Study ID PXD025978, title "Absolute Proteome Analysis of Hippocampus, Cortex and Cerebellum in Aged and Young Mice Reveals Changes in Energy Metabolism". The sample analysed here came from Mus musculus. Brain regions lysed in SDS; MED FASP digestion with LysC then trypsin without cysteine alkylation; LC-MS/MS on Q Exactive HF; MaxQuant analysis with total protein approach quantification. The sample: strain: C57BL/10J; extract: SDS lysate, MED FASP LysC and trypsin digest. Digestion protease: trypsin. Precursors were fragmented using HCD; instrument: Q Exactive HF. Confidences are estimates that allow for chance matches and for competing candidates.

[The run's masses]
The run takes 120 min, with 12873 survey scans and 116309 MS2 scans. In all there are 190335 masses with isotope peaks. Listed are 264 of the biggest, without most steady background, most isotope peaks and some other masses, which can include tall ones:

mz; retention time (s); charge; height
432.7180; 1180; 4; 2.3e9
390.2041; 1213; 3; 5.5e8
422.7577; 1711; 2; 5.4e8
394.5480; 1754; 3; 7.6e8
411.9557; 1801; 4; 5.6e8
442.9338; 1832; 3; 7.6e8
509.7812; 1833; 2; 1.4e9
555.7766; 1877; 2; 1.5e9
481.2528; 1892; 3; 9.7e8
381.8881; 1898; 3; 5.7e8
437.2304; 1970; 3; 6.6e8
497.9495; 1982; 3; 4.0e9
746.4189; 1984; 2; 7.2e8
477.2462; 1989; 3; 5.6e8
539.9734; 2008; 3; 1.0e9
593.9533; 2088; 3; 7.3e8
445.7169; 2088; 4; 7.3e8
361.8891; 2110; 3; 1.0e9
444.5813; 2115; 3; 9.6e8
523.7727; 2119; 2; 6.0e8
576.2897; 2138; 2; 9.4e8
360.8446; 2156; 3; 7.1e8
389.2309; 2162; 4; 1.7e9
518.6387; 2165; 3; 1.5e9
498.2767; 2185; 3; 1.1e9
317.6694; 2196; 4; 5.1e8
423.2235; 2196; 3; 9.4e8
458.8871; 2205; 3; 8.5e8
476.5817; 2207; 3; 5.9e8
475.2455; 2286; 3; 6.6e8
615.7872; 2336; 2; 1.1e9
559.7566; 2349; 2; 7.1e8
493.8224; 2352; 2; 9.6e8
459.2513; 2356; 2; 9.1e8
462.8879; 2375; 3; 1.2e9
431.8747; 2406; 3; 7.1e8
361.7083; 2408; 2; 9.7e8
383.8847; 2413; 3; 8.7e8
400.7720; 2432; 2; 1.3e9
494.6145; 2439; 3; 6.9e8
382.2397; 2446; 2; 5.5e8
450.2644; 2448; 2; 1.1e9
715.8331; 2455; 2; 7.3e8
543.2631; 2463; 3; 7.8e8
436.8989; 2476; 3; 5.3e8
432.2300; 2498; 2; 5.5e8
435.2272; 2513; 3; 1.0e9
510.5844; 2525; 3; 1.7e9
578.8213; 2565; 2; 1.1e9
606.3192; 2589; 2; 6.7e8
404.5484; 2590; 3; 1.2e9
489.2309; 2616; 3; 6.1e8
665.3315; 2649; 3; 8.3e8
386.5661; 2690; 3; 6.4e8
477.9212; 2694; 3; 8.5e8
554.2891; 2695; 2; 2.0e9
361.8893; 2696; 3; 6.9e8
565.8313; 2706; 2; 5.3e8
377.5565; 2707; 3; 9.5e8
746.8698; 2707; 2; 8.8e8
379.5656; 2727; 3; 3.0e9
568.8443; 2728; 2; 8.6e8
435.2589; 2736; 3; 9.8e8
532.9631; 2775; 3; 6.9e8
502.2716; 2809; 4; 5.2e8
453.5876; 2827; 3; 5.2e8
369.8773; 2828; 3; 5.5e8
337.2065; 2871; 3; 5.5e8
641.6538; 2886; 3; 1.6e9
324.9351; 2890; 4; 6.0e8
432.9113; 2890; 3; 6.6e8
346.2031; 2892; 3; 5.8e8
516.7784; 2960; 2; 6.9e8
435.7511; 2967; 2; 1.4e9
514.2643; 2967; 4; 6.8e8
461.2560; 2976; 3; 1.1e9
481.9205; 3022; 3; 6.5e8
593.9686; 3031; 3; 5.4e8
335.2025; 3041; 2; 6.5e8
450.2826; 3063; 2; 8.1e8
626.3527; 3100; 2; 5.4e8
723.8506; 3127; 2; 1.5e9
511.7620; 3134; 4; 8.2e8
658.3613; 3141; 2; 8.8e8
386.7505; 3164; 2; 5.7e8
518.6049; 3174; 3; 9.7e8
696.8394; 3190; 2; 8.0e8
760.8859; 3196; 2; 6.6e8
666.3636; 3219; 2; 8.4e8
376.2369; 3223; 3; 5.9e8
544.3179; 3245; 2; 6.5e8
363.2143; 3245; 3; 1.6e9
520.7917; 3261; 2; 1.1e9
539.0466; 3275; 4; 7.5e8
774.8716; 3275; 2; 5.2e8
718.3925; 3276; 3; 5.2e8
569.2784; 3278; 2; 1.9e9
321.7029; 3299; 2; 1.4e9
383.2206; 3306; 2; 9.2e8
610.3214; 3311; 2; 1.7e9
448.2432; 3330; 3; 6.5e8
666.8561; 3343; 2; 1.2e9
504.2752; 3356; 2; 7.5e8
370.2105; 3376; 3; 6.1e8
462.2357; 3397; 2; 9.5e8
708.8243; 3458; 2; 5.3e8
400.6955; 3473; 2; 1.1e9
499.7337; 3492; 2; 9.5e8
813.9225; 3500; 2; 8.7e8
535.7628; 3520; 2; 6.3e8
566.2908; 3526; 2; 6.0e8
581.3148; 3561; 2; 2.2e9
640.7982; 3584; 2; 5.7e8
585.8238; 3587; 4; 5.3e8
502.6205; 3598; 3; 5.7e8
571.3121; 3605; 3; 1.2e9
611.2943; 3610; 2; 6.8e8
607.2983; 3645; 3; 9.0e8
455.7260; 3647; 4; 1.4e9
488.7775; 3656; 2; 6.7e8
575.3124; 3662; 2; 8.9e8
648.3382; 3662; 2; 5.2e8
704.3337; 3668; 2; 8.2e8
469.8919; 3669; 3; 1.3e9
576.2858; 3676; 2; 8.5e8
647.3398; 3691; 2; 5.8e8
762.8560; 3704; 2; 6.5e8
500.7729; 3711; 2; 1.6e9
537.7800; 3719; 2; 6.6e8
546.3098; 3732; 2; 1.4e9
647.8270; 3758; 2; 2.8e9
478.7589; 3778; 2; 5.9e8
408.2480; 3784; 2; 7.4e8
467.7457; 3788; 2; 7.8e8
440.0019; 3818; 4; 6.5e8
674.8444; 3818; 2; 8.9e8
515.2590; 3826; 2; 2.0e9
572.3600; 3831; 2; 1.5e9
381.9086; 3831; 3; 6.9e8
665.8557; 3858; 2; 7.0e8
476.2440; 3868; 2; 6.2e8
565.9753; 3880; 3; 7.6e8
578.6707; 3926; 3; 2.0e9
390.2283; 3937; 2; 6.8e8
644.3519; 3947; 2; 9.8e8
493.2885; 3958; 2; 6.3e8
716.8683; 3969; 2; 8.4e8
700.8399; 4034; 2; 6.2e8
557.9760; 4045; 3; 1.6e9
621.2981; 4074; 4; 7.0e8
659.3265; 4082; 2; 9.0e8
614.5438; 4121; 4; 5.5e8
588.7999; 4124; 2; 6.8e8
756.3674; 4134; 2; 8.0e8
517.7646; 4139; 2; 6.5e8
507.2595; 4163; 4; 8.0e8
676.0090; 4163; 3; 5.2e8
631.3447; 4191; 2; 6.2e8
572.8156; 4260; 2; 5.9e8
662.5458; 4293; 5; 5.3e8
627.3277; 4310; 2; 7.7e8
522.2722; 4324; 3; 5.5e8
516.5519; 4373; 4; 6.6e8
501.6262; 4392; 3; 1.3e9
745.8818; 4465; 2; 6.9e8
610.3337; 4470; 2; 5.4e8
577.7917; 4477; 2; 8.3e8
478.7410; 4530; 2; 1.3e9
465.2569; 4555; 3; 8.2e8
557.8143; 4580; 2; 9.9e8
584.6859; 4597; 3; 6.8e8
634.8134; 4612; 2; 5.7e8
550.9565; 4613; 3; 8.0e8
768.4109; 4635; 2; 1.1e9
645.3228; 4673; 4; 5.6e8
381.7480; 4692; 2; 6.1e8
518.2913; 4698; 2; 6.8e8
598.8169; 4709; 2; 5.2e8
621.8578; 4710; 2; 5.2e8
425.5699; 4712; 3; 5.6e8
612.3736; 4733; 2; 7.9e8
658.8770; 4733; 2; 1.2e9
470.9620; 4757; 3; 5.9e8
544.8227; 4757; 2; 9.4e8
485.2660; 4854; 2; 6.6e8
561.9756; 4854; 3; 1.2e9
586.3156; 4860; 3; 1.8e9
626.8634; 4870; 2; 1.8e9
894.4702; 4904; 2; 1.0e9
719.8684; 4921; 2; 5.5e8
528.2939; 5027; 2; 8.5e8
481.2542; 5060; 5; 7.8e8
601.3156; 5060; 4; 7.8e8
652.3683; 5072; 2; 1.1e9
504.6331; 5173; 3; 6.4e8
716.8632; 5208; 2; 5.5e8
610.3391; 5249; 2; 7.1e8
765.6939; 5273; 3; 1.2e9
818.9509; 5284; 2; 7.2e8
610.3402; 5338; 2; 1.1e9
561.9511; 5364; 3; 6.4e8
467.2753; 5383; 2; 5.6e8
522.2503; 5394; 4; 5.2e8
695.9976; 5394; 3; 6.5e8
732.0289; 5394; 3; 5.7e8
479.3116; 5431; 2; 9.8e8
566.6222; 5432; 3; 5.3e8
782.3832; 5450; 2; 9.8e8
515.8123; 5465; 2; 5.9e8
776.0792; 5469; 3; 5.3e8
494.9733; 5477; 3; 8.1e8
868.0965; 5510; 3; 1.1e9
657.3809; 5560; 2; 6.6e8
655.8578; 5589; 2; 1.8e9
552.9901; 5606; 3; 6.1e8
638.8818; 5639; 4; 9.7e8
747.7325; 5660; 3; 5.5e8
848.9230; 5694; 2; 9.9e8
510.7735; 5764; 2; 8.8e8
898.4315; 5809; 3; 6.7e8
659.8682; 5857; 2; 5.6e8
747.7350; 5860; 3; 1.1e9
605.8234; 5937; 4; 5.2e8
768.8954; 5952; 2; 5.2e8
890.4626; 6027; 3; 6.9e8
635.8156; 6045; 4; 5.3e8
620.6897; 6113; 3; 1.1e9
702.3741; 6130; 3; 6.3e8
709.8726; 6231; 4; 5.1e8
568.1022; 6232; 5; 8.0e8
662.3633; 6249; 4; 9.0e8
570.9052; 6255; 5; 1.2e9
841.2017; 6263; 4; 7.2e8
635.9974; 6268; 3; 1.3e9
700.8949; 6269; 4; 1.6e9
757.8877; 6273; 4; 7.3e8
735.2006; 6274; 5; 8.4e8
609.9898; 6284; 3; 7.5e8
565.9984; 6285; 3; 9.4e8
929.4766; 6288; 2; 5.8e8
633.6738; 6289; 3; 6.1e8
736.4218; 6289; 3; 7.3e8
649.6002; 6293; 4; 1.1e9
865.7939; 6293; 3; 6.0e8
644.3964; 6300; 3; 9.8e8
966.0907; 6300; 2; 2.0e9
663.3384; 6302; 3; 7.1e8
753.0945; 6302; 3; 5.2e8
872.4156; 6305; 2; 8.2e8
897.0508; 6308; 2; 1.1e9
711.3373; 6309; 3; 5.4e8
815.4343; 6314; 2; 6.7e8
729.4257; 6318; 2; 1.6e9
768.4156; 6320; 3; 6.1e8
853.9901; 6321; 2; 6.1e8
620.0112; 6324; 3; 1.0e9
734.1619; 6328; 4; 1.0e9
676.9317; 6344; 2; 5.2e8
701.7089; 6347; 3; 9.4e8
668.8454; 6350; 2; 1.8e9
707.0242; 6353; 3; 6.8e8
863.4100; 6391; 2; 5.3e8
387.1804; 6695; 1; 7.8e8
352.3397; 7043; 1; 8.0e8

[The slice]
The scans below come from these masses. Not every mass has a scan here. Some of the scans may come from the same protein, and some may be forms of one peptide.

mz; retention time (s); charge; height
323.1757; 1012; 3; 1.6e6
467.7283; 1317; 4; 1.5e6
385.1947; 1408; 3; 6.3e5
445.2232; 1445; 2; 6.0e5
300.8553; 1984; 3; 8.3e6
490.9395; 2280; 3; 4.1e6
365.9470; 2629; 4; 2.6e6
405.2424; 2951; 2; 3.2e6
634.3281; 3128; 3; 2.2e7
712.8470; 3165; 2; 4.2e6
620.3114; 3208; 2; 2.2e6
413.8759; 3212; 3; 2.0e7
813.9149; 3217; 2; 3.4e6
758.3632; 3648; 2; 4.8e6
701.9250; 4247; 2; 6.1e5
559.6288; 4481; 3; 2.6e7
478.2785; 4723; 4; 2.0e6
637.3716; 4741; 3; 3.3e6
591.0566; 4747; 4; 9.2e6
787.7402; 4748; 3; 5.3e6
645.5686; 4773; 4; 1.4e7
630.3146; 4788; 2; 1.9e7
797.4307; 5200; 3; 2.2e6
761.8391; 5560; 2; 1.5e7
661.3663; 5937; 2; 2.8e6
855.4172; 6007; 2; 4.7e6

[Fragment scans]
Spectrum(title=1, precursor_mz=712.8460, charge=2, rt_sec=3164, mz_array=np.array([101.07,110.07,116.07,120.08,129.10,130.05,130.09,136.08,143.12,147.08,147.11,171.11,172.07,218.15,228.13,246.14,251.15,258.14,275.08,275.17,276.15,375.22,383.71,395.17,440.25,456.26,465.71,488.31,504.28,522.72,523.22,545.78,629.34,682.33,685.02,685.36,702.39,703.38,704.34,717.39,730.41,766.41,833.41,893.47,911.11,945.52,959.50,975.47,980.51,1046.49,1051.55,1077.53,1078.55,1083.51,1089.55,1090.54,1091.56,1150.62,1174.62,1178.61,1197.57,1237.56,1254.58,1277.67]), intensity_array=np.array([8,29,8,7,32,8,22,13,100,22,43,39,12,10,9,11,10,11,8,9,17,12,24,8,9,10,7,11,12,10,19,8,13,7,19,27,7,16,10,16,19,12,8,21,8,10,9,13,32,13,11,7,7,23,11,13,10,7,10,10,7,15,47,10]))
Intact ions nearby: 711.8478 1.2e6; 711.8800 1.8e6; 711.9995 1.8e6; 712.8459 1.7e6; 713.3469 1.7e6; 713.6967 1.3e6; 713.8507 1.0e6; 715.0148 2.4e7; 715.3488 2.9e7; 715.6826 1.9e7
Candidates, best first:
1. AVGNCSYNQLVEK (prob. 0.99)
Peak identities: 147.11 = y1, 276.15 = y2, 375.22 = y3, 488.31 = y4, 730.41 = y6, 893.47 = y7, 980.51 = y8, 1083.51 = y9, 1197.57 = y10, 1254.58 = y11, 171.11 = b2, 228.13 = b3, 129.10 = y1-H2O, 130.09 = y1-NH3, 258.14 = y2-H2O, 1237.56 = y11-NH3, 143.12 = a2, 172.07 = internal-GN, 275.08 = internal-GNC, 101.07 = immonium Q, 136.08 = immonium Y

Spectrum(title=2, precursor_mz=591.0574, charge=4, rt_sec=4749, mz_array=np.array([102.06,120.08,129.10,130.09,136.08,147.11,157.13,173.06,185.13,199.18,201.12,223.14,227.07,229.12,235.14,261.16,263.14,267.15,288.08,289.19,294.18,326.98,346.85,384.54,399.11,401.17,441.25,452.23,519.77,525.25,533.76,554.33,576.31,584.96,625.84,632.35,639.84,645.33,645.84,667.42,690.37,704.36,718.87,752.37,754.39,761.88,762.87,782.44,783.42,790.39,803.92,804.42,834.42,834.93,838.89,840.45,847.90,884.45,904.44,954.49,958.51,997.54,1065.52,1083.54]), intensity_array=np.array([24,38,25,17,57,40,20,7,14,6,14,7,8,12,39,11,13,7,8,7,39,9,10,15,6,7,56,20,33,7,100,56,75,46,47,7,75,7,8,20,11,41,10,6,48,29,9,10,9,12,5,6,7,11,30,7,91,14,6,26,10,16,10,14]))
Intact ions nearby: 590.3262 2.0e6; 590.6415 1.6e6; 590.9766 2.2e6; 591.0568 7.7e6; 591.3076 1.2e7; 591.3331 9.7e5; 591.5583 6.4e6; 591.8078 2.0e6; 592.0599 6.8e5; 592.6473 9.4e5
Candidates, best first:
1. YRQQGRNYIVEDGDIIFFK (prob. 0.99)
Peak identities: 147.11 = y1, 294.18 = y2, 441.25 = y3, 554.33 = y4, 667.42 = y5, 782.44 = y6, 954.49 = y8, 1083.54 = y9, 452.23 = b7^2, 533.76 = b8^2, 639.84 = b10^2, 704.36 = b11^2, 761.88 = b12^2, 790.39 = b13^2, 847.90 = b14^2, 904.44 = b15^2, 129.10 = y1-H2O, 130.09 = y1-NH3, 1065.52 = y9-H2O, 884.45 = y15-H2O^2, 525.25 = b8-NH3^2, 838.89 = b14-H2O^2, 173.06 = internal-DG, 201.12 = internal-VE-CO, 229.12 = internal-VE, 261.16 = internal-IF, 288.08 = internal-DGD, 401.17 = internal-VEDG, 102.06 = immonium E, 120.08 = immonium F, 136.08 = immonium Y

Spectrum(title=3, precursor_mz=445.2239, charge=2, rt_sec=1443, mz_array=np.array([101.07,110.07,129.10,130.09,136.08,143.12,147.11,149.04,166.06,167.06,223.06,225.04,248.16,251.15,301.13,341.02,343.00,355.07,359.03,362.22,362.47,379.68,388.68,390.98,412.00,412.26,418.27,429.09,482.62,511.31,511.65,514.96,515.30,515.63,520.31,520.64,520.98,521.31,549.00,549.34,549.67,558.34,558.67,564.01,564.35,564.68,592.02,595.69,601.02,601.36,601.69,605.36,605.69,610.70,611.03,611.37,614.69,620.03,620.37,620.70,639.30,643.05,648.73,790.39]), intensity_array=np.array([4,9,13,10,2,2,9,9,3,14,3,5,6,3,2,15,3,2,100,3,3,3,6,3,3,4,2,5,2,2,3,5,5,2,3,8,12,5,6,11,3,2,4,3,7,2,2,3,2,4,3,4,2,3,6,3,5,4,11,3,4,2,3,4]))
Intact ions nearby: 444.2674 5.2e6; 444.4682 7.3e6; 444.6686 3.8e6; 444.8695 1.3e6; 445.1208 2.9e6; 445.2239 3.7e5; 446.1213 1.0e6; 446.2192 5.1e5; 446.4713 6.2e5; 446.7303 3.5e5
Candidates, best first: unknown

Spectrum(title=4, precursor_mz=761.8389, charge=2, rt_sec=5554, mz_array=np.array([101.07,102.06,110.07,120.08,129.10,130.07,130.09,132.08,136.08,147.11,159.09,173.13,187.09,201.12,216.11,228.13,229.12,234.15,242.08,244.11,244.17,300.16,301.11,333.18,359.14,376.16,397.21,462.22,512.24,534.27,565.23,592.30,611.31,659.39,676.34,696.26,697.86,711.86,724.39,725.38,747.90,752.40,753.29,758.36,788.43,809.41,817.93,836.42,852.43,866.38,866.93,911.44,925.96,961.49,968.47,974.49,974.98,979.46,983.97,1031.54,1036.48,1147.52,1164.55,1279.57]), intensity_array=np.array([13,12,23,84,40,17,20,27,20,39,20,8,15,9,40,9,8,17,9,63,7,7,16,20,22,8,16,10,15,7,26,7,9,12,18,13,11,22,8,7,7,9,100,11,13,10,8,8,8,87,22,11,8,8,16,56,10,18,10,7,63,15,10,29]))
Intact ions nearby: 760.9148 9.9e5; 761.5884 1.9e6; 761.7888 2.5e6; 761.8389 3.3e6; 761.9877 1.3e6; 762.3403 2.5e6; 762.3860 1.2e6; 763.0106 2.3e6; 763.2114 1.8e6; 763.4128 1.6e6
Candidates, best first:
1. GWDQGLLGMCEGEK (prob. 0.99)
Peak identities: 147.11 = y1, 333.18 = y3, 462.22 = y4, 565.23 = y5, 696.26 = y6, 753.29 = y7, 866.38 = y8, 979.46 = y9, 1036.48 = y10, 1164.55 = y11, 1279.57 = y12, 244.11 = b2, 359.14 = b3, 129.10 = y1-H2O, 130.09 = y1-NH3, 1147.52 = y11-NH3, 216.11 = a2, 301.11 = internal-DQG, 101.07 = immonium Q, 102.06 = immonium E, 159.09 = immonium W
Apparently also in the isolation window: LRELFEADPERFNNFSLNLNTNHGHILVDYSK (5+, m/z 761.38): 234.15 = y2, 512.24 = y4, 611.31 = y5, 659.39 = b5, 724.39 = y6, 788.43 = b6, 974.49 = b8

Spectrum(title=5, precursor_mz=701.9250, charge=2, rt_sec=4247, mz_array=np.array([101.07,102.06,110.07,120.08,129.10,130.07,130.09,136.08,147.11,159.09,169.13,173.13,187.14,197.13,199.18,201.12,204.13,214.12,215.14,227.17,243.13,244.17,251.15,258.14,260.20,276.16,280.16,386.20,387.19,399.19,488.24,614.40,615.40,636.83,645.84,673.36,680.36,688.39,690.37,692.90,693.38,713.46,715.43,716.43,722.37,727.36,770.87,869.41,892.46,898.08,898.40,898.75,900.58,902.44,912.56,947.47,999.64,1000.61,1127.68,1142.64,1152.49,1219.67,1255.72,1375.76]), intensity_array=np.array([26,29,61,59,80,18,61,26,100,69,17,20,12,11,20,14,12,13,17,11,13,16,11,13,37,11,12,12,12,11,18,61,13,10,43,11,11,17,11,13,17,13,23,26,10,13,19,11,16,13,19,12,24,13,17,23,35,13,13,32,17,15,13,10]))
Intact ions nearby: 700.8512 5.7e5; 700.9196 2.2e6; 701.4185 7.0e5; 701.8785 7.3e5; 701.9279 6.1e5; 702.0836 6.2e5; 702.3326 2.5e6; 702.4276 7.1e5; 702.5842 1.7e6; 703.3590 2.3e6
Candidates, best first:
1. IALRYVALVQEK (prob. 0.90)
Peak identities: 147.11 = y1, 276.16 = y2, 900.58 = b8, 999.64 = b9, 129.10 = y1-H2O, 130.09 = y1-NH3, 258.14 = y2-H2O, 386.20 = y3-H2O, 387.19 = y3-NH3, 101.07 = immonium Q, 102.06 = immonium E, 136.08 = immonium Y

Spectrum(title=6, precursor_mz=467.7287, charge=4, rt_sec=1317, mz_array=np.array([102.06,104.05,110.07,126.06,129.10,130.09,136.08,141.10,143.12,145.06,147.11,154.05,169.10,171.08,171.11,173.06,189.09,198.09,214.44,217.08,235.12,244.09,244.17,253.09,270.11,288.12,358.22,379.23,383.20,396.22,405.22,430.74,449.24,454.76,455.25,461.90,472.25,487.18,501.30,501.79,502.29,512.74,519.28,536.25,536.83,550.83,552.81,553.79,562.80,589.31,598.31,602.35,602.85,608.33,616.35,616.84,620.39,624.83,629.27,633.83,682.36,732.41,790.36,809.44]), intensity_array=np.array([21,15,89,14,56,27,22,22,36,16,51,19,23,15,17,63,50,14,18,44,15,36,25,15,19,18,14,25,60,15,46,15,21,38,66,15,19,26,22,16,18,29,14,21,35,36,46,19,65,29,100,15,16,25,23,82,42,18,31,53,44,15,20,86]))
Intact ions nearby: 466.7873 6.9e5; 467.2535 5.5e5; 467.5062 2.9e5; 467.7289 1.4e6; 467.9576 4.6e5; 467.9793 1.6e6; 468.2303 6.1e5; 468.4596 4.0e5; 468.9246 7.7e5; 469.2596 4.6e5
Candidates, best first:
1. DGASSSPAASEVPSRGQHK (prob. 0.99)
Peak identities: 147.11 = y1, 809.44 = y7, 405.22 = y7^2, 454.76 = y8^2, 519.28 = y9^2, 562.80 = y10^2, 598.31 = y11^2, 633.83 = y12^2, 682.36 = y13^2, 455.25 = y13^3, 173.06 = b2, 244.09 = b3, 129.10 = y1-H2O, 130.09 = y1-NH3, 608.33 = y5-NH3, 396.22 = y7-H2O^2, 553.79 = y10-H2O^2, 589.31 = y11-H2O^2, 624.83 = y12-H2O^2, 487.18 = b6-H2O, 145.06 = a2, 141.10 = internal-PA-CO, 169.10 = internal-PA, 189.09 = internal-SE-CO, 217.08 = internal-SE, 270.11 = internal-ASE-H2O, 288.12 = internal-ASE, 102.06 = immonium E, 110.07 = immonium H

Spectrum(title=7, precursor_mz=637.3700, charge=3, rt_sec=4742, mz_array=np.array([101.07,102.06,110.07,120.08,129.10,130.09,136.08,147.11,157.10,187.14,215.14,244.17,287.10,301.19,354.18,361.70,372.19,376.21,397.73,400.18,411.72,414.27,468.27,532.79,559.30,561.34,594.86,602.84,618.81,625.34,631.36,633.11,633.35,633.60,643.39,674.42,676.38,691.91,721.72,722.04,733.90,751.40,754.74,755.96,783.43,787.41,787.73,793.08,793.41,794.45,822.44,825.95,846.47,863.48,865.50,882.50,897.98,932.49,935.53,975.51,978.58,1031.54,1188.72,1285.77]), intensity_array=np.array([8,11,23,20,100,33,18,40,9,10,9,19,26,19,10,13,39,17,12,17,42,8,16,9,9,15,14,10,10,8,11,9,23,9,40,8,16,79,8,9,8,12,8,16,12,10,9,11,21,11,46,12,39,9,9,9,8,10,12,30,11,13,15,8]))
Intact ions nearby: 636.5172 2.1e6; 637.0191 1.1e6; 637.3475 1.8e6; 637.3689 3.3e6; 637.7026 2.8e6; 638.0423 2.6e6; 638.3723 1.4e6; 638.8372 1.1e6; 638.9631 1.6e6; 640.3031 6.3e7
Candidates, best first:
1. GGDGIKPPPIIGRFGTSLK (prob. 0.99)
Peak identities: 147.11 = y1, 865.50 = y8, 978.58 = y9, 1188.72 = y11, 594.86 = y11^2, 1285.77 = y12, 643.39 = y12^2, 691.91 = y13^2, 755.96 = y14^2, 287.10 = b4, 400.18 = b5, 625.34 = b7, 361.70 = b8^2, 825.95 = b17^2, 882.50 = b18^2, 129.10 = y1-H2O, 130.09 = y1-NH3, 372.19 = a5, 631.36 = parent-H2O^3, 120.08 = immonium F
Apparently also in the isolation window: HVRVMAGALEGDIFIGPK (3+, m/z 637.35): 244.17 = y2, 301.19 = y3, 414.27 = y4, 561.34 = y5, 674.42 = y6, 751.40 = b7, 822.44 = b8, 846.47 = y8, 935.53 = b9, 975.51 = y9

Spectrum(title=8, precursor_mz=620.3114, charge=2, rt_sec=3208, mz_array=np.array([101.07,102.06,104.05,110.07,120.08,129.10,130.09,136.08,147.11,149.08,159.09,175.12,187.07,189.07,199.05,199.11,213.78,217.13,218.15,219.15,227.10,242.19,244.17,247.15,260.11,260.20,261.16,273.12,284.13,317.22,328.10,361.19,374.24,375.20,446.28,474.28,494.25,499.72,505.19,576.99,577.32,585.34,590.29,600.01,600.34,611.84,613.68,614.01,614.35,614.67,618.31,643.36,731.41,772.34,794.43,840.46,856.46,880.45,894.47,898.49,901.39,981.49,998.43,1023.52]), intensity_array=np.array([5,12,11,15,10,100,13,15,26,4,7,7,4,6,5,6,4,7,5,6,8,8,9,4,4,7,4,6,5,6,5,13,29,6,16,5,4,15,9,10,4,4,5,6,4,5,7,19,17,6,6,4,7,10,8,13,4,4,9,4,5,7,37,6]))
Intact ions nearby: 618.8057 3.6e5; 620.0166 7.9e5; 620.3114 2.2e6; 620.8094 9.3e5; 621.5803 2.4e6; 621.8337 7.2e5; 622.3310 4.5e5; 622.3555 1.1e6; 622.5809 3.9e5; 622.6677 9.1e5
Candidates, best first:
1. LKPEYDIMCK (prob. 0.99)
Peak identities: 147.11 = y1, 772.34 = y6, 998.43 = y8, 499.72 = y8^2, 242.19 = b2, 129.10 = y1-H2O, 130.09 = y1-NH3, 505.19 = internal-PEYD, 102.06 = immonium E, 104.05 = immonium M, 136.08 = immonium Y

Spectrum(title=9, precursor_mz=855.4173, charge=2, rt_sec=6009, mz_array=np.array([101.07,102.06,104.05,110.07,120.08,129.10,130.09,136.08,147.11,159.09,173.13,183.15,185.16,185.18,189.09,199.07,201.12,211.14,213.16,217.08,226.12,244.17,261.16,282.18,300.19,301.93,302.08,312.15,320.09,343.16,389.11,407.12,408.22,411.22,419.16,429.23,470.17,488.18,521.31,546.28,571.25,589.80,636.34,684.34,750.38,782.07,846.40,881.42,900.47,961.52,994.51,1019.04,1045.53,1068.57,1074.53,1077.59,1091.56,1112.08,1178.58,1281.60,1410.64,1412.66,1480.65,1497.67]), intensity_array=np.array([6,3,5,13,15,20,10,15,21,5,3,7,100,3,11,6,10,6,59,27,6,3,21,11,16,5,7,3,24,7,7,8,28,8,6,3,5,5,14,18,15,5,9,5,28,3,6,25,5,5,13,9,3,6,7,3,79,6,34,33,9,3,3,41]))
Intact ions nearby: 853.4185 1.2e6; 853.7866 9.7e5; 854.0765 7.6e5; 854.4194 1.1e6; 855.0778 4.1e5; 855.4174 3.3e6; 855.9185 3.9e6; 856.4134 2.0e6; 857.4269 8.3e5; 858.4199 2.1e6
Candidates, best first:
1. VLSECSPLMNDIFNK (prob. 0.99)
Peak identities: 147.11 = y1, 261.16 = y2, 408.22 = y3, 521.31 = y4, 636.34 = y5, 750.38 = y6, 881.42 = y7, 994.51 = y8, 1091.56 = y9, 546.28 = y9^2, 1178.58 = y10, 589.80 = y10^2, 1281.60 = y11, 1410.64 = y12, 1497.67 = y13, 213.16 = b2, 300.19 = b3, 429.23 = b4, 129.10 = y1-H2O, 130.09 = y1-NH3, 1074.53 = y9-NH3, 1480.65 = y13-NH3, 282.18 = b3-H2O, 411.22 = b4-H2O, 185.16 = a2, 846.40 = parent-H2O^2, 173.13 = internal-LS-CO, 183.15 = internal-PL-CO, 189.09 = internal-SE-CO, 199.07 = internal-SE-H2O, 201.12 = internal-LS, 211.14 = internal-PL, 217.08 = internal-SE, 302.08 = internal-SEC-H2O, 320.09 = internal-SEC, 343.16 = internal-NDI, 407.12 = internal-SECS, 571.25 = internal-PLMND, 684.34 = internal-PLMNDI, 102.06 = immonium E, 104.05 = immonium M, 120.08 = immonium F

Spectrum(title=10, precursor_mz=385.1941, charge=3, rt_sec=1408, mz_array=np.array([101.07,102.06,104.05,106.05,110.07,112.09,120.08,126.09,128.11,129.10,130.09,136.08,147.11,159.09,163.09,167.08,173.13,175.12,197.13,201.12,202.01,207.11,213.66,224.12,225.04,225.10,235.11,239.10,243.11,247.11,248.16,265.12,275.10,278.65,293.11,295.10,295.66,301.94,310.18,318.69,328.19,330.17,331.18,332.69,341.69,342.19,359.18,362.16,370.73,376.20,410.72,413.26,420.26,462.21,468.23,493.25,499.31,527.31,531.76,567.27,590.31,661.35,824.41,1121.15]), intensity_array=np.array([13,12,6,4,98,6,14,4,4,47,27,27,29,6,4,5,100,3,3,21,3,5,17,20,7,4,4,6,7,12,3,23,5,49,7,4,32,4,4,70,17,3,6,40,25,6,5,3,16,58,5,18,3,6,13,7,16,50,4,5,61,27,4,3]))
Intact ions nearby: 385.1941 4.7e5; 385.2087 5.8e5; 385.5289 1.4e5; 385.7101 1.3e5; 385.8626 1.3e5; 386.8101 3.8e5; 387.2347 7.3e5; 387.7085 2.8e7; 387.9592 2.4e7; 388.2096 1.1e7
Candidates, best first:
1. TVEYAPCRSK (prob. 0.99)
Peak identities: 147.11 = y1, 493.25 = y4, 590.31 = y5, 295.66 = y5^2, 661.35 = y6, 331.18 = y6^2, 824.41 = y7, 201.12 = b2, 330.17 = b3, 129.10 = y1-H2O, 130.09 = y1-NH3, 468.23 = y8-H2O^2, 173.13 = a2, 102.06 = immonium E, 112.09 = immonium R-NH3, 136.08 = immonium Y

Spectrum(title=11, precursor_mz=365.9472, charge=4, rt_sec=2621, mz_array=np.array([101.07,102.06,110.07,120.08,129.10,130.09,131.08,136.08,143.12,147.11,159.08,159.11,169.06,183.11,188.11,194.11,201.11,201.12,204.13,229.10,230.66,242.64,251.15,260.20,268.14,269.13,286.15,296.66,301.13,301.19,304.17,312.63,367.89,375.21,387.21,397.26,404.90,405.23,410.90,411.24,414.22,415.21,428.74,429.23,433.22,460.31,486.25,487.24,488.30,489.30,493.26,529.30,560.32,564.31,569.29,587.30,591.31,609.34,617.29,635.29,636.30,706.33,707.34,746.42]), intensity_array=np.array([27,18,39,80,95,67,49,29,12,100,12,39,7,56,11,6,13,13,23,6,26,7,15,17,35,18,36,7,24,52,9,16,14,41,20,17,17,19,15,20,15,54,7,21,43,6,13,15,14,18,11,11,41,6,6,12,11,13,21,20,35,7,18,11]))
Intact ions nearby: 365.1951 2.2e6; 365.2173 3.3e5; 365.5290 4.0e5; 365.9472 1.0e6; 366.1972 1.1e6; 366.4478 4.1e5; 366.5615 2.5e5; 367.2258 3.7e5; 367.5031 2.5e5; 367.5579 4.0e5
Candidates, best first:
1. ERFPGQSVYHIK (prob. 0.99)
Peak identities: 147.11 = y1, 260.20 = y2, 397.26 = y3, 560.32 = y4, 746.42 = y6, 286.15 = b2, 433.22 = b3, 587.30 = b5, 129.10 = y1-H2O, 130.09 = y1-NH3, 428.74 = y7-H2O^2, 429.23 = y7-NH3^2, 268.14 = b2-H2O, 269.13 = b2-NH3, 415.21 = b3-H2O, 569.29 = b5-H2O, 102.06 = a1, 405.23 = a3, 251.15 = internal-HI, 301.13 = internal-YH, 414.22 = internal-YHI, 101.07 = immonium Q, 110.07 = immonium H, 120.08 = immonium F, 136.08 = immonium Y

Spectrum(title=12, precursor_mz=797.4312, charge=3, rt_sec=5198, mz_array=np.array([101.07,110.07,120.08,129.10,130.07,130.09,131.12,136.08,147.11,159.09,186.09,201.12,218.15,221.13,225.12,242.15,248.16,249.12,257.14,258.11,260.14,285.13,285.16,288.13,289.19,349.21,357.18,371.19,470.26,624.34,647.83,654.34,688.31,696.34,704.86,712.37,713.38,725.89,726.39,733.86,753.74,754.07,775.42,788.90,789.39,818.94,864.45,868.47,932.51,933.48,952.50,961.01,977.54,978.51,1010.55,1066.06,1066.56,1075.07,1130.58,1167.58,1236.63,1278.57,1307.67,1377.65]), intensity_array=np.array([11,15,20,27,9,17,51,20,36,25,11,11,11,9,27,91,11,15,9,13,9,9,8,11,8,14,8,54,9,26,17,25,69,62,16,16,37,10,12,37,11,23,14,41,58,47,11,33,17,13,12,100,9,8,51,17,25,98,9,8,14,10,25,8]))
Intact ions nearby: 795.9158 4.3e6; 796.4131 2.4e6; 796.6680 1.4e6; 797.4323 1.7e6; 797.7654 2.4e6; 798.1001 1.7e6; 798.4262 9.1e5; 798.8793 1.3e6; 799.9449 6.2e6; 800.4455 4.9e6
Candidates, best first:
1. LQEVGQVSVSLQRAVGDFQTTK (prob. 0.99)
Peak identities: 147.11 = y1, 248.16 = y2, 349.21 = y3, 624.34 = y5, 725.89 = y13^2, 775.42 = y14^2, 818.94 = y15^2, 868.47 = y16^2, 932.51 = y17^2, 961.01 = y18^2, 1010.55 = y19^2, 1075.07 = y20^2, 242.15 = b2, 371.19 = b3, 470.26 = b4, 129.10 = y1-H2O, 130.09 = y1-NH3, 952.50 = y18-NH3^2, 1066.06 = y20-H2O^2, 1066.56 = y20-NH3^2, 1130.58 = y21-NH3^2, 225.12 = b2-NH3, 186.09 = internal-GQ, 201.12 = internal-SL, 258.11 = internal-QE, 285.16 = internal-VGQ, 357.18 = internal-QEV, 101.07 = immonium Q, 120.08 = immonium F, 726.39 = y13^2 isotope

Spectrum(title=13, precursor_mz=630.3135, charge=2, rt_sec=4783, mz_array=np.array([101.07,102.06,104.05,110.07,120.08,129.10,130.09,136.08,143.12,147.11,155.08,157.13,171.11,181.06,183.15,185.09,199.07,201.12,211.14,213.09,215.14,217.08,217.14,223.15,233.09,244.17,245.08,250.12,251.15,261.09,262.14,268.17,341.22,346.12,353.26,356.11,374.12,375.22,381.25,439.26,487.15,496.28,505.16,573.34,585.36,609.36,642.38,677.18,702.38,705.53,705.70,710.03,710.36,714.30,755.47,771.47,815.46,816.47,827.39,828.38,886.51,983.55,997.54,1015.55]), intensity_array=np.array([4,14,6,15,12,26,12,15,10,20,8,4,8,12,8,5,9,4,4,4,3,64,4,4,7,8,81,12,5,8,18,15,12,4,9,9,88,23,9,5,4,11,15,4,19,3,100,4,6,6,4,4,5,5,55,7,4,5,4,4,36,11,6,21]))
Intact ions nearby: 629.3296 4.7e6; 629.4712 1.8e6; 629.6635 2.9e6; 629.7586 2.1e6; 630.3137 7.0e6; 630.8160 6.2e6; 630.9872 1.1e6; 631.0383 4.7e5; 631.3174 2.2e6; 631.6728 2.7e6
Candidates, best first:
1. DEEMIGPILDK (prob. 0.99)
Peak identities: 147.11 = y1, 262.14 = y2, 375.22 = y3, 585.36 = y5, 642.38 = y6, 755.47 = y7, 886.51 = y8, 1015.55 = y9, 245.08 = b2, 374.12 = b3, 505.16 = b4, 129.10 = y1-H2O, 130.09 = y1-NH3, 997.54 = y9-H2O, 356.11 = b3-H2O, 487.15 = b4-H2O, 217.08 = a2, 346.12 = a3, 143.12 = internal-IG-CO, 155.08 = internal-GP, 171.11 = internal-IG, 183.15 = internal-PI-CO, 211.14 = internal-PI, 233.09 = internal-EM-CO, 261.09 = internal-EM, 268.17 = internal-IGP, 381.25 = internal-IGPI, 439.26 = internal-PILD, 102.06 = immonium E, 104.05 = immonium M

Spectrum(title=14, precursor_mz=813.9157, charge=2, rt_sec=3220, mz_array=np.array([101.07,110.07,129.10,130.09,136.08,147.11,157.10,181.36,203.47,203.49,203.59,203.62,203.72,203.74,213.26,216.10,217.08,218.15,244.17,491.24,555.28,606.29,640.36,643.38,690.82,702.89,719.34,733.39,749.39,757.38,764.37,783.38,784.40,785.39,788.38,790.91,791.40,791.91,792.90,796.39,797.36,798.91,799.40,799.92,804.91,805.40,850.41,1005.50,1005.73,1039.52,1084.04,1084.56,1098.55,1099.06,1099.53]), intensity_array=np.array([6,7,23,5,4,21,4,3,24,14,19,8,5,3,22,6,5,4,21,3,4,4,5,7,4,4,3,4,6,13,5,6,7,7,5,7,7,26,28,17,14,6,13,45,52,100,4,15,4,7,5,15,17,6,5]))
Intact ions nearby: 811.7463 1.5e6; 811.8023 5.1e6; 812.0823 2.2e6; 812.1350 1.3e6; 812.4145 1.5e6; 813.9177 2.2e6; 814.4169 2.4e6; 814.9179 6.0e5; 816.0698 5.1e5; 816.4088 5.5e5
Candidates, best first: none found

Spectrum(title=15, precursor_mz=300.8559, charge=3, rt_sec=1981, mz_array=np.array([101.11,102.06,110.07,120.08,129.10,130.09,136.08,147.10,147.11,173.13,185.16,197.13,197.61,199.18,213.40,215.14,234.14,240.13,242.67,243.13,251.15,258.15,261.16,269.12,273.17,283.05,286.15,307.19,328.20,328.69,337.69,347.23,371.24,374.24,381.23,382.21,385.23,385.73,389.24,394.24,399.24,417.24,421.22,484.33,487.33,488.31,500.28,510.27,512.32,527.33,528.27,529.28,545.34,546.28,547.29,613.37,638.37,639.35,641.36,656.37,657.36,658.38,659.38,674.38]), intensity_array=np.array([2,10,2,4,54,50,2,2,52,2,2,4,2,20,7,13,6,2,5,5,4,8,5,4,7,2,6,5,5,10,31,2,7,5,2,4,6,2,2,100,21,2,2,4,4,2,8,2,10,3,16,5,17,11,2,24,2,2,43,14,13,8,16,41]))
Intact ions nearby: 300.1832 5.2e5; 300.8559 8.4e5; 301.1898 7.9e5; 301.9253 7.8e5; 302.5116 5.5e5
Candidates, best first: not identified

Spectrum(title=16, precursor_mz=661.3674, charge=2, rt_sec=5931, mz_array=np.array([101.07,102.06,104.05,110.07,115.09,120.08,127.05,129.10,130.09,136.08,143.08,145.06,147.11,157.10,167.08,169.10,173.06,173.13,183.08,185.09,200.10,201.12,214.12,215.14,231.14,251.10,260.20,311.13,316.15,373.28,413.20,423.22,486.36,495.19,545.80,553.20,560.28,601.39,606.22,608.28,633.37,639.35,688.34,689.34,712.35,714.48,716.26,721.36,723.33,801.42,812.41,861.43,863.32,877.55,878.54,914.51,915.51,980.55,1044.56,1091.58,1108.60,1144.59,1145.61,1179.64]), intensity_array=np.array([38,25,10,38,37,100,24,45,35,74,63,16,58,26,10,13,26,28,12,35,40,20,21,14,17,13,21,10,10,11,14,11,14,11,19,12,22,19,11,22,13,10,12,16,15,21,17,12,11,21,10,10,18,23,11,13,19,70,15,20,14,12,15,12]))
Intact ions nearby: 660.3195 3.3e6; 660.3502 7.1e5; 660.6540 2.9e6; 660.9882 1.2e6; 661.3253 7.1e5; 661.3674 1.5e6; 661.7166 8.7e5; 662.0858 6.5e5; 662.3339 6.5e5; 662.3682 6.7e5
Candidates, best first:
1. AAAQCYIDLIIK (prob. 0.99)
Peak identities: 147.11 = y1, 260.20 = y2, 373.28 = y3, 486.36 = y4, 601.39 = y5, 714.48 = y6, 877.55 = y7, 980.55 = y8, 1108.60 = y9, 1179.64 = y10, 143.08 = b2, 214.12 = b3, 129.10 = y1-H2O, 130.09 = y1-NH3, 1091.58 = y9-NH3, 545.80 = y9-H2O^2, 115.09 = a2, 495.19 = internal-CYID, 101.07 = immonium Q, 136.08 = immonium Y
Apparently also in the isolation window: GDSPSIDYTELLQHFEK (3+, m/z 660.32): 173.06 = b2, 423.22 = y3, 560.28 = y4, 688.34 = y5, 801.42 = y6, 914.51 = y7, 1144.59 = y9

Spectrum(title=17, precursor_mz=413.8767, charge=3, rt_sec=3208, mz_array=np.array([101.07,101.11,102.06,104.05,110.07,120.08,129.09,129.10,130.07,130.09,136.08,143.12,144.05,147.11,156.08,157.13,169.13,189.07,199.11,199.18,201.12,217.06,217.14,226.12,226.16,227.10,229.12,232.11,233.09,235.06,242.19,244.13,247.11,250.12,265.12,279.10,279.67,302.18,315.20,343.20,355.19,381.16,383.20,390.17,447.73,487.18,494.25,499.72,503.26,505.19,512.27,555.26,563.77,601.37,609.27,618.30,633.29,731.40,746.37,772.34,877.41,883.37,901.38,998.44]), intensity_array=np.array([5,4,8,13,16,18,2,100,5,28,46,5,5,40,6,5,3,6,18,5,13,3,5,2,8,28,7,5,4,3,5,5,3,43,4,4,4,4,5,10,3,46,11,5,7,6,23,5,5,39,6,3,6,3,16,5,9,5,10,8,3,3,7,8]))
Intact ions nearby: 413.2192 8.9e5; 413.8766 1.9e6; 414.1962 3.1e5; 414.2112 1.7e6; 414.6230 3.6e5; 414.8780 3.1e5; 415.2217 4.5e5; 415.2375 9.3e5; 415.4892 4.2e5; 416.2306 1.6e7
Same neutral mass as scan 8, in a different charge state and at about the same time. The peaks in common include scan 8's b2, y1, y6, y8 and y8^2.
Candidates, best first:
1. LKPEYDIMCK (prob. 0.99)
Peak identities: 147.11 = y1, 250.12 = y2, 381.16 = y3, 494.25 = y4, 609.27 = y5, 772.34 = y6, 901.38 = y7, 998.44 = y8, 499.72 = y8^2, 563.77 = y9^2, 242.19 = b2, 746.37 = b6, 129.10 = y1-H2O, 130.09 = y1-NH3, 232.11 = y2-H2O, 233.09 = y2-NH3, 883.37 = y7-H2O, 555.26 = y9-NH3^2, 199.11 = internal-PE-CO, 201.12 = internal-DI-CO, 226.16 = internal-KP, 227.10 = internal-PE, 229.12 = internal-DI, 235.06 = internal-MC, 279.10 = internal-YD, 355.19 = internal-KPE, 390.17 = internal-PEY, 505.19 = internal-PEYD, 101.11 = immonium K, 102.06 = immonium E, 104.05 = immonium M, 136.08 = immonium Y

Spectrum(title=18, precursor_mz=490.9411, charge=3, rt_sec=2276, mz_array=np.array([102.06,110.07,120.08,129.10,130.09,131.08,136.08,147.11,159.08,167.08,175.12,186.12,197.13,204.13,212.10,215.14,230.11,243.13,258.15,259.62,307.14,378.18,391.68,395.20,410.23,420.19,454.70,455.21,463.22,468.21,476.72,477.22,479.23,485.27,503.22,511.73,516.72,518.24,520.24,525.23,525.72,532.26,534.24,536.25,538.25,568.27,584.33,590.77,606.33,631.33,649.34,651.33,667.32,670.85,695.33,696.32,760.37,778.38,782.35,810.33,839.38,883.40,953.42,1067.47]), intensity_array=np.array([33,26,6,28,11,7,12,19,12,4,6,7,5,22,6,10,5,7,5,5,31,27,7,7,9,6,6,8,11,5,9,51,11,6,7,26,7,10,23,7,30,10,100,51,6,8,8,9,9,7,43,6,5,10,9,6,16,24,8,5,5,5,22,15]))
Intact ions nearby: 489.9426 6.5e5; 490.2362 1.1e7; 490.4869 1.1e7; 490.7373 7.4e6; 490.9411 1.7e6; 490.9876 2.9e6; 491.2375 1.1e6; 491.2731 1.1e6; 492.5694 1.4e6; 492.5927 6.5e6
Candidates, best first:
1. IEELARRVAEER (prob. 0.90)
Peak identities: 175.12 = y1, 410.23 = y10^3, 243.13 = b2, 485.27 = b4, 584.33 = b10^2, 606.33 = y10-NH3^2, 670.85 = y11-NH3^2, 215.14 = a2, 102.06 = immonium E
Apparently also in the isolation window: TGVHHYSGNNIELGTACGK (4+, m/z 490.24): 147.11 = y1, 159.08 = b2, 204.13 = y2, 258.15 = b3, 307.14 = y3, 378.18 = y4, 395.20 = b4, 479.23 = y5, 532.26 = b5, 536.25 = y6, 649.34 = y7, 695.33 = b6, 778.38 = y8, 839.38 = b8, 953.42 = b9, 1067.47 = b10

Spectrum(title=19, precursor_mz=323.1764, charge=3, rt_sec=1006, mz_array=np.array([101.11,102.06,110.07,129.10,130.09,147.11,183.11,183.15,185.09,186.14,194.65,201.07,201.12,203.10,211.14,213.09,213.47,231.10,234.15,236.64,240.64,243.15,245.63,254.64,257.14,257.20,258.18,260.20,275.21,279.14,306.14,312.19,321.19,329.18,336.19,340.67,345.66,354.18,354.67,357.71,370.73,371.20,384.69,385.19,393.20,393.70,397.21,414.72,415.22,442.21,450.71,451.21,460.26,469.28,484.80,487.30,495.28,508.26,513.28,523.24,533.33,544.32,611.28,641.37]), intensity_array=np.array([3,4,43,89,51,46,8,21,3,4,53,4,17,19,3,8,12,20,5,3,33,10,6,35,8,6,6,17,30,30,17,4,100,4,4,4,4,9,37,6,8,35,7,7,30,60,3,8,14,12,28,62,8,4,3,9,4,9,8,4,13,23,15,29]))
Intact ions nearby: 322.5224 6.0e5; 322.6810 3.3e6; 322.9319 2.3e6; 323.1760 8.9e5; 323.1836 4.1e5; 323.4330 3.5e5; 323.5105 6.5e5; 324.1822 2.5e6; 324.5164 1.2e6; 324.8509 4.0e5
Candidates, best first:
1. RVDHCPIK (prob. 0.99)
Peak identities: 147.11 = y1, 260.20 = y2, 460.26 = y4, 371.20 = b3, 508.26 = b4, 254.64 = b4^2, 611.28 = b5, 306.14 = b5^2, 354.67 = b6^2, 129.10 = y1-H2O, 130.09 = y1-NH3, 354.18 = b3-NH3, 245.63 = b4-H2O^2, 345.66 = b6-H2O^2, 451.21 = internal-HCPI, 101.11 = immonium K, 110.07 = immonium H

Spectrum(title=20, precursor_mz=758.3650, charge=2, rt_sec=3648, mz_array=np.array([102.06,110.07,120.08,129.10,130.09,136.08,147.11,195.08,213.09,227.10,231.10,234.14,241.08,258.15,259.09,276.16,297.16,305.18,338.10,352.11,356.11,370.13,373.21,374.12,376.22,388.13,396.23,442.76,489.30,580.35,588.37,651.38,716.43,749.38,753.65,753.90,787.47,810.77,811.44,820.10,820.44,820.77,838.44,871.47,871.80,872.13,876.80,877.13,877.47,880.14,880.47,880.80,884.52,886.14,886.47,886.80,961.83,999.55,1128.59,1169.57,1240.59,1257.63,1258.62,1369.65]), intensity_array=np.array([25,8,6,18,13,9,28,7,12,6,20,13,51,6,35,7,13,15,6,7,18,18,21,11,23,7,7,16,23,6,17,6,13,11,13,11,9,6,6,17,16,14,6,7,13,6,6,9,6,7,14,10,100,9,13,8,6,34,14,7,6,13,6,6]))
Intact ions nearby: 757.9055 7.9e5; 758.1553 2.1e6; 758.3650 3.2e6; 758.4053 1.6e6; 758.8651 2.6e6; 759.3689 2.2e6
Candidates, best first:
1. EEEEDPAQVLAASK (prob. 0.99)
Peak identities: 147.11 = y1, 234.14 = y2, 305.18 = y3, 376.22 = y4, 489.30 = y5, 588.37 = y6, 716.43 = y7, 787.47 = y8, 884.52 = y9, 442.76 = y9^2, 999.55 = y10, 1128.59 = y11, 1257.63 = y12, 259.09 = b2, 388.13 = b3, 129.10 = y1-H2O, 130.09 = y1-NH3, 1369.65 = y13-NH3, 241.08 = b2-H2O, 370.13 = b3-H2O, 102.06 = a1, 231.10 = a2, 213.09 = internal-DP, 297.16 = internal-PAQ, 356.11 = internal-EED-H2O, 374.12 = internal-EED, 396.23 = internal-PAQV, 580.35 = internal-PAQVLA

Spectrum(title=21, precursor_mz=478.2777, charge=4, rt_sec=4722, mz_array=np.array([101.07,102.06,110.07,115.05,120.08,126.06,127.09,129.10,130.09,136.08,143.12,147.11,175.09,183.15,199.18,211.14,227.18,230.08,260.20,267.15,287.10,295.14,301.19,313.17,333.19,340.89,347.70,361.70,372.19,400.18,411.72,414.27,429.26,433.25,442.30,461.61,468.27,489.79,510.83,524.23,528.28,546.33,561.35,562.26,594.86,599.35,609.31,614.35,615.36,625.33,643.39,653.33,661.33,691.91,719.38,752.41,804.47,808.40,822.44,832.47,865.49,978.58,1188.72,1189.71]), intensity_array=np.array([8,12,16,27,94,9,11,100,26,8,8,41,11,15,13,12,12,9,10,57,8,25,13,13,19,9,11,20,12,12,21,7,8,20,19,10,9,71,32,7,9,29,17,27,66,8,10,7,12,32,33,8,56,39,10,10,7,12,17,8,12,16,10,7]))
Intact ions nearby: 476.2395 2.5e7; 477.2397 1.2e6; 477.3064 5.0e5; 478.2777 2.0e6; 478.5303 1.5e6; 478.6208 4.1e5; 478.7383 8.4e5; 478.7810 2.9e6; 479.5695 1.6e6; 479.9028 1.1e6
Same neutral mass as scan 7, at another charge and at about the same time. The peaks in common include scan 7's b8^2, y1, y8, y9, y11, y11^2, y12^2 and y13^2.
Candidates, best first:
1. GGDGIKPPPIIGRFGTSLK (prob. 0.99)
Peak identities: 147.11 = y1, 260.20 = y2, 865.49 = y8, 433.25 = y8^2, 978.58 = y9, 489.79 = y9^2, 546.33 = y10^2, 1188.72 = y11, 594.86 = y11^2, 643.39 = y12^2, 429.26 = y12^3, 691.91 = y13^2, 461.61 = y13^3, 599.35 = y17^3, 115.05 = b2, 230.08 = b3, 287.10 = b4, 400.18 = b5, 528.28 = b6, 625.33 = b7, 313.17 = b7^2, 361.70 = b8^2, 129.10 = y1-H2O, 130.09 = y1-NH3, 372.19 = a5, 183.15 = internal-PI-CO, 199.18 = internal-II-CO, 211.14 = internal-PI, 227.18 = internal-II, 120.08 = immonium F

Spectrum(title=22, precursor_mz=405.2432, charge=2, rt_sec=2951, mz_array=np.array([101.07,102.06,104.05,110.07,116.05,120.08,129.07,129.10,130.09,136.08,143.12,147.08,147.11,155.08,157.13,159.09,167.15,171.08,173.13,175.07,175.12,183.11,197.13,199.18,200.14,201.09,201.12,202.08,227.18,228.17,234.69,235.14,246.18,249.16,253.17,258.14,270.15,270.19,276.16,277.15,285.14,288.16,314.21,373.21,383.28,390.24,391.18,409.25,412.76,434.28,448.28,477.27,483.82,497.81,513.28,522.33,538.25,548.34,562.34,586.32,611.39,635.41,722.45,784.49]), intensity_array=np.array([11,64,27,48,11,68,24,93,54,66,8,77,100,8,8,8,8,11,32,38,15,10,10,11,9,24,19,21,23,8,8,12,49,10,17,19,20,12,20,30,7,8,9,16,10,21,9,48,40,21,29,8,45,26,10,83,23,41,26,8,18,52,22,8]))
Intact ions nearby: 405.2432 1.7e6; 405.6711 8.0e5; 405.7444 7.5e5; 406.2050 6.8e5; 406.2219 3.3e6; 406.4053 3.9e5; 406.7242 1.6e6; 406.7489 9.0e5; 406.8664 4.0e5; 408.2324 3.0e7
Candidates, best first:
1. SSILYVK (prob. 0.99)
Peak identities: 147.11 = y1, 246.18 = y2, 409.25 = y3, 522.33 = y4, 635.41 = y5, 722.45 = y6, 175.07 = b2, 288.16 = b3, 129.10 = y1-H2O, 130.09 = y1-NH3, 270.15 = b3-H2O, 147.08 = a2, 314.21 = internal-SIL, 390.24 = internal-ILY, 477.27 = internal-SILY, 136.08 = immonium Y

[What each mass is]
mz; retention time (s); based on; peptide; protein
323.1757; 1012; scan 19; RVDHCPIK; Fkbp2
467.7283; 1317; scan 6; DGASSSPAASEVPSRGQHK; Mindy2
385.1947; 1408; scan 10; TVEYAPCRSK; Itgav
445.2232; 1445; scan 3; unassigned; -
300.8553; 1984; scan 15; unassigned; -
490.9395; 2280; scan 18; IEELARRVAEER; Map7
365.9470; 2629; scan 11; ERFPGQSVYHIK; Mindy2
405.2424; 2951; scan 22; SSILYVK; a variant or close relative of Itgav
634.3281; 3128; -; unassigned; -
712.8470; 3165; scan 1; AVGNCSYNQLVEK; Mindy2
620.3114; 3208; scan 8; LKPEYDIMCK; Ola1
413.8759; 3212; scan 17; LKPEYDIMCK; Ola1
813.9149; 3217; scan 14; unassigned; -
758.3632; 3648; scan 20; EEEEDPAQVLAASK; Mindy2
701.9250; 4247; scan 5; IALRYVALVQEK; Copb1
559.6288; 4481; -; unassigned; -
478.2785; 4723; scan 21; GGDGIKPPPIIGRFGTSLK; Ola1
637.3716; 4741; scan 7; GGDGIKPPPIIGRFGTSLK; Ola1
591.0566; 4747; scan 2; YRQQGRNYIVEDGDIIFFK; Ola1
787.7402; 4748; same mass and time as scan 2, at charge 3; YRQQGRNYIVEDGDIIFFK; Ola1
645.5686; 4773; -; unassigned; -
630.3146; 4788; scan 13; DEEMIGPILDK; Ola1
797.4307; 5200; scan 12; LQEVGQVSVSLQRAVGDFQTTK; Itgav
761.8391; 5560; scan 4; GWDQGLLGMCEGEK; Fkbp2
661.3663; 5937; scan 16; AAAQCYIDLIIK; Copb1
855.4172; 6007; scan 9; VLSECSPLMNDIFNK; Copb1

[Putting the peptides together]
- Scans 1, 6, 11 and 20: 4 peptides of Ubiquitin carboxyl-terminal hydrolase MINDY-2 (Mindy2, Q6PDI6). These scans cover residues 77-95, 199-224 and 359-371 of its 601 residues.
- Scans 2, 7, 8, 13, 17 and 21: 4 peptides of Obg-like ATPase 1 (Ola1, Q9CZ30). These scans cover residues 6-24, 156-166, 179-188 and 368-386 of its 396 residues.
- Scans 4 and 19: 2 peptides of Peptidyl-prolyl cis-trans isomerase FKBP2 (Fkbp2, P45878). These scans cover residues 36-43 and 86-99 of its 140 residues.
- Scans 5, 9 and 16: 3 peptides of Coatomer subunit beta (Copb1, Q9JIF7). These scans cover residues 280-291, 564-575 and 619-633 of its 953 residues.
- Scans 10, 12 and 22: 3 peptides of Integrin alpha-V (Itgav, P43406) or of its close relatives.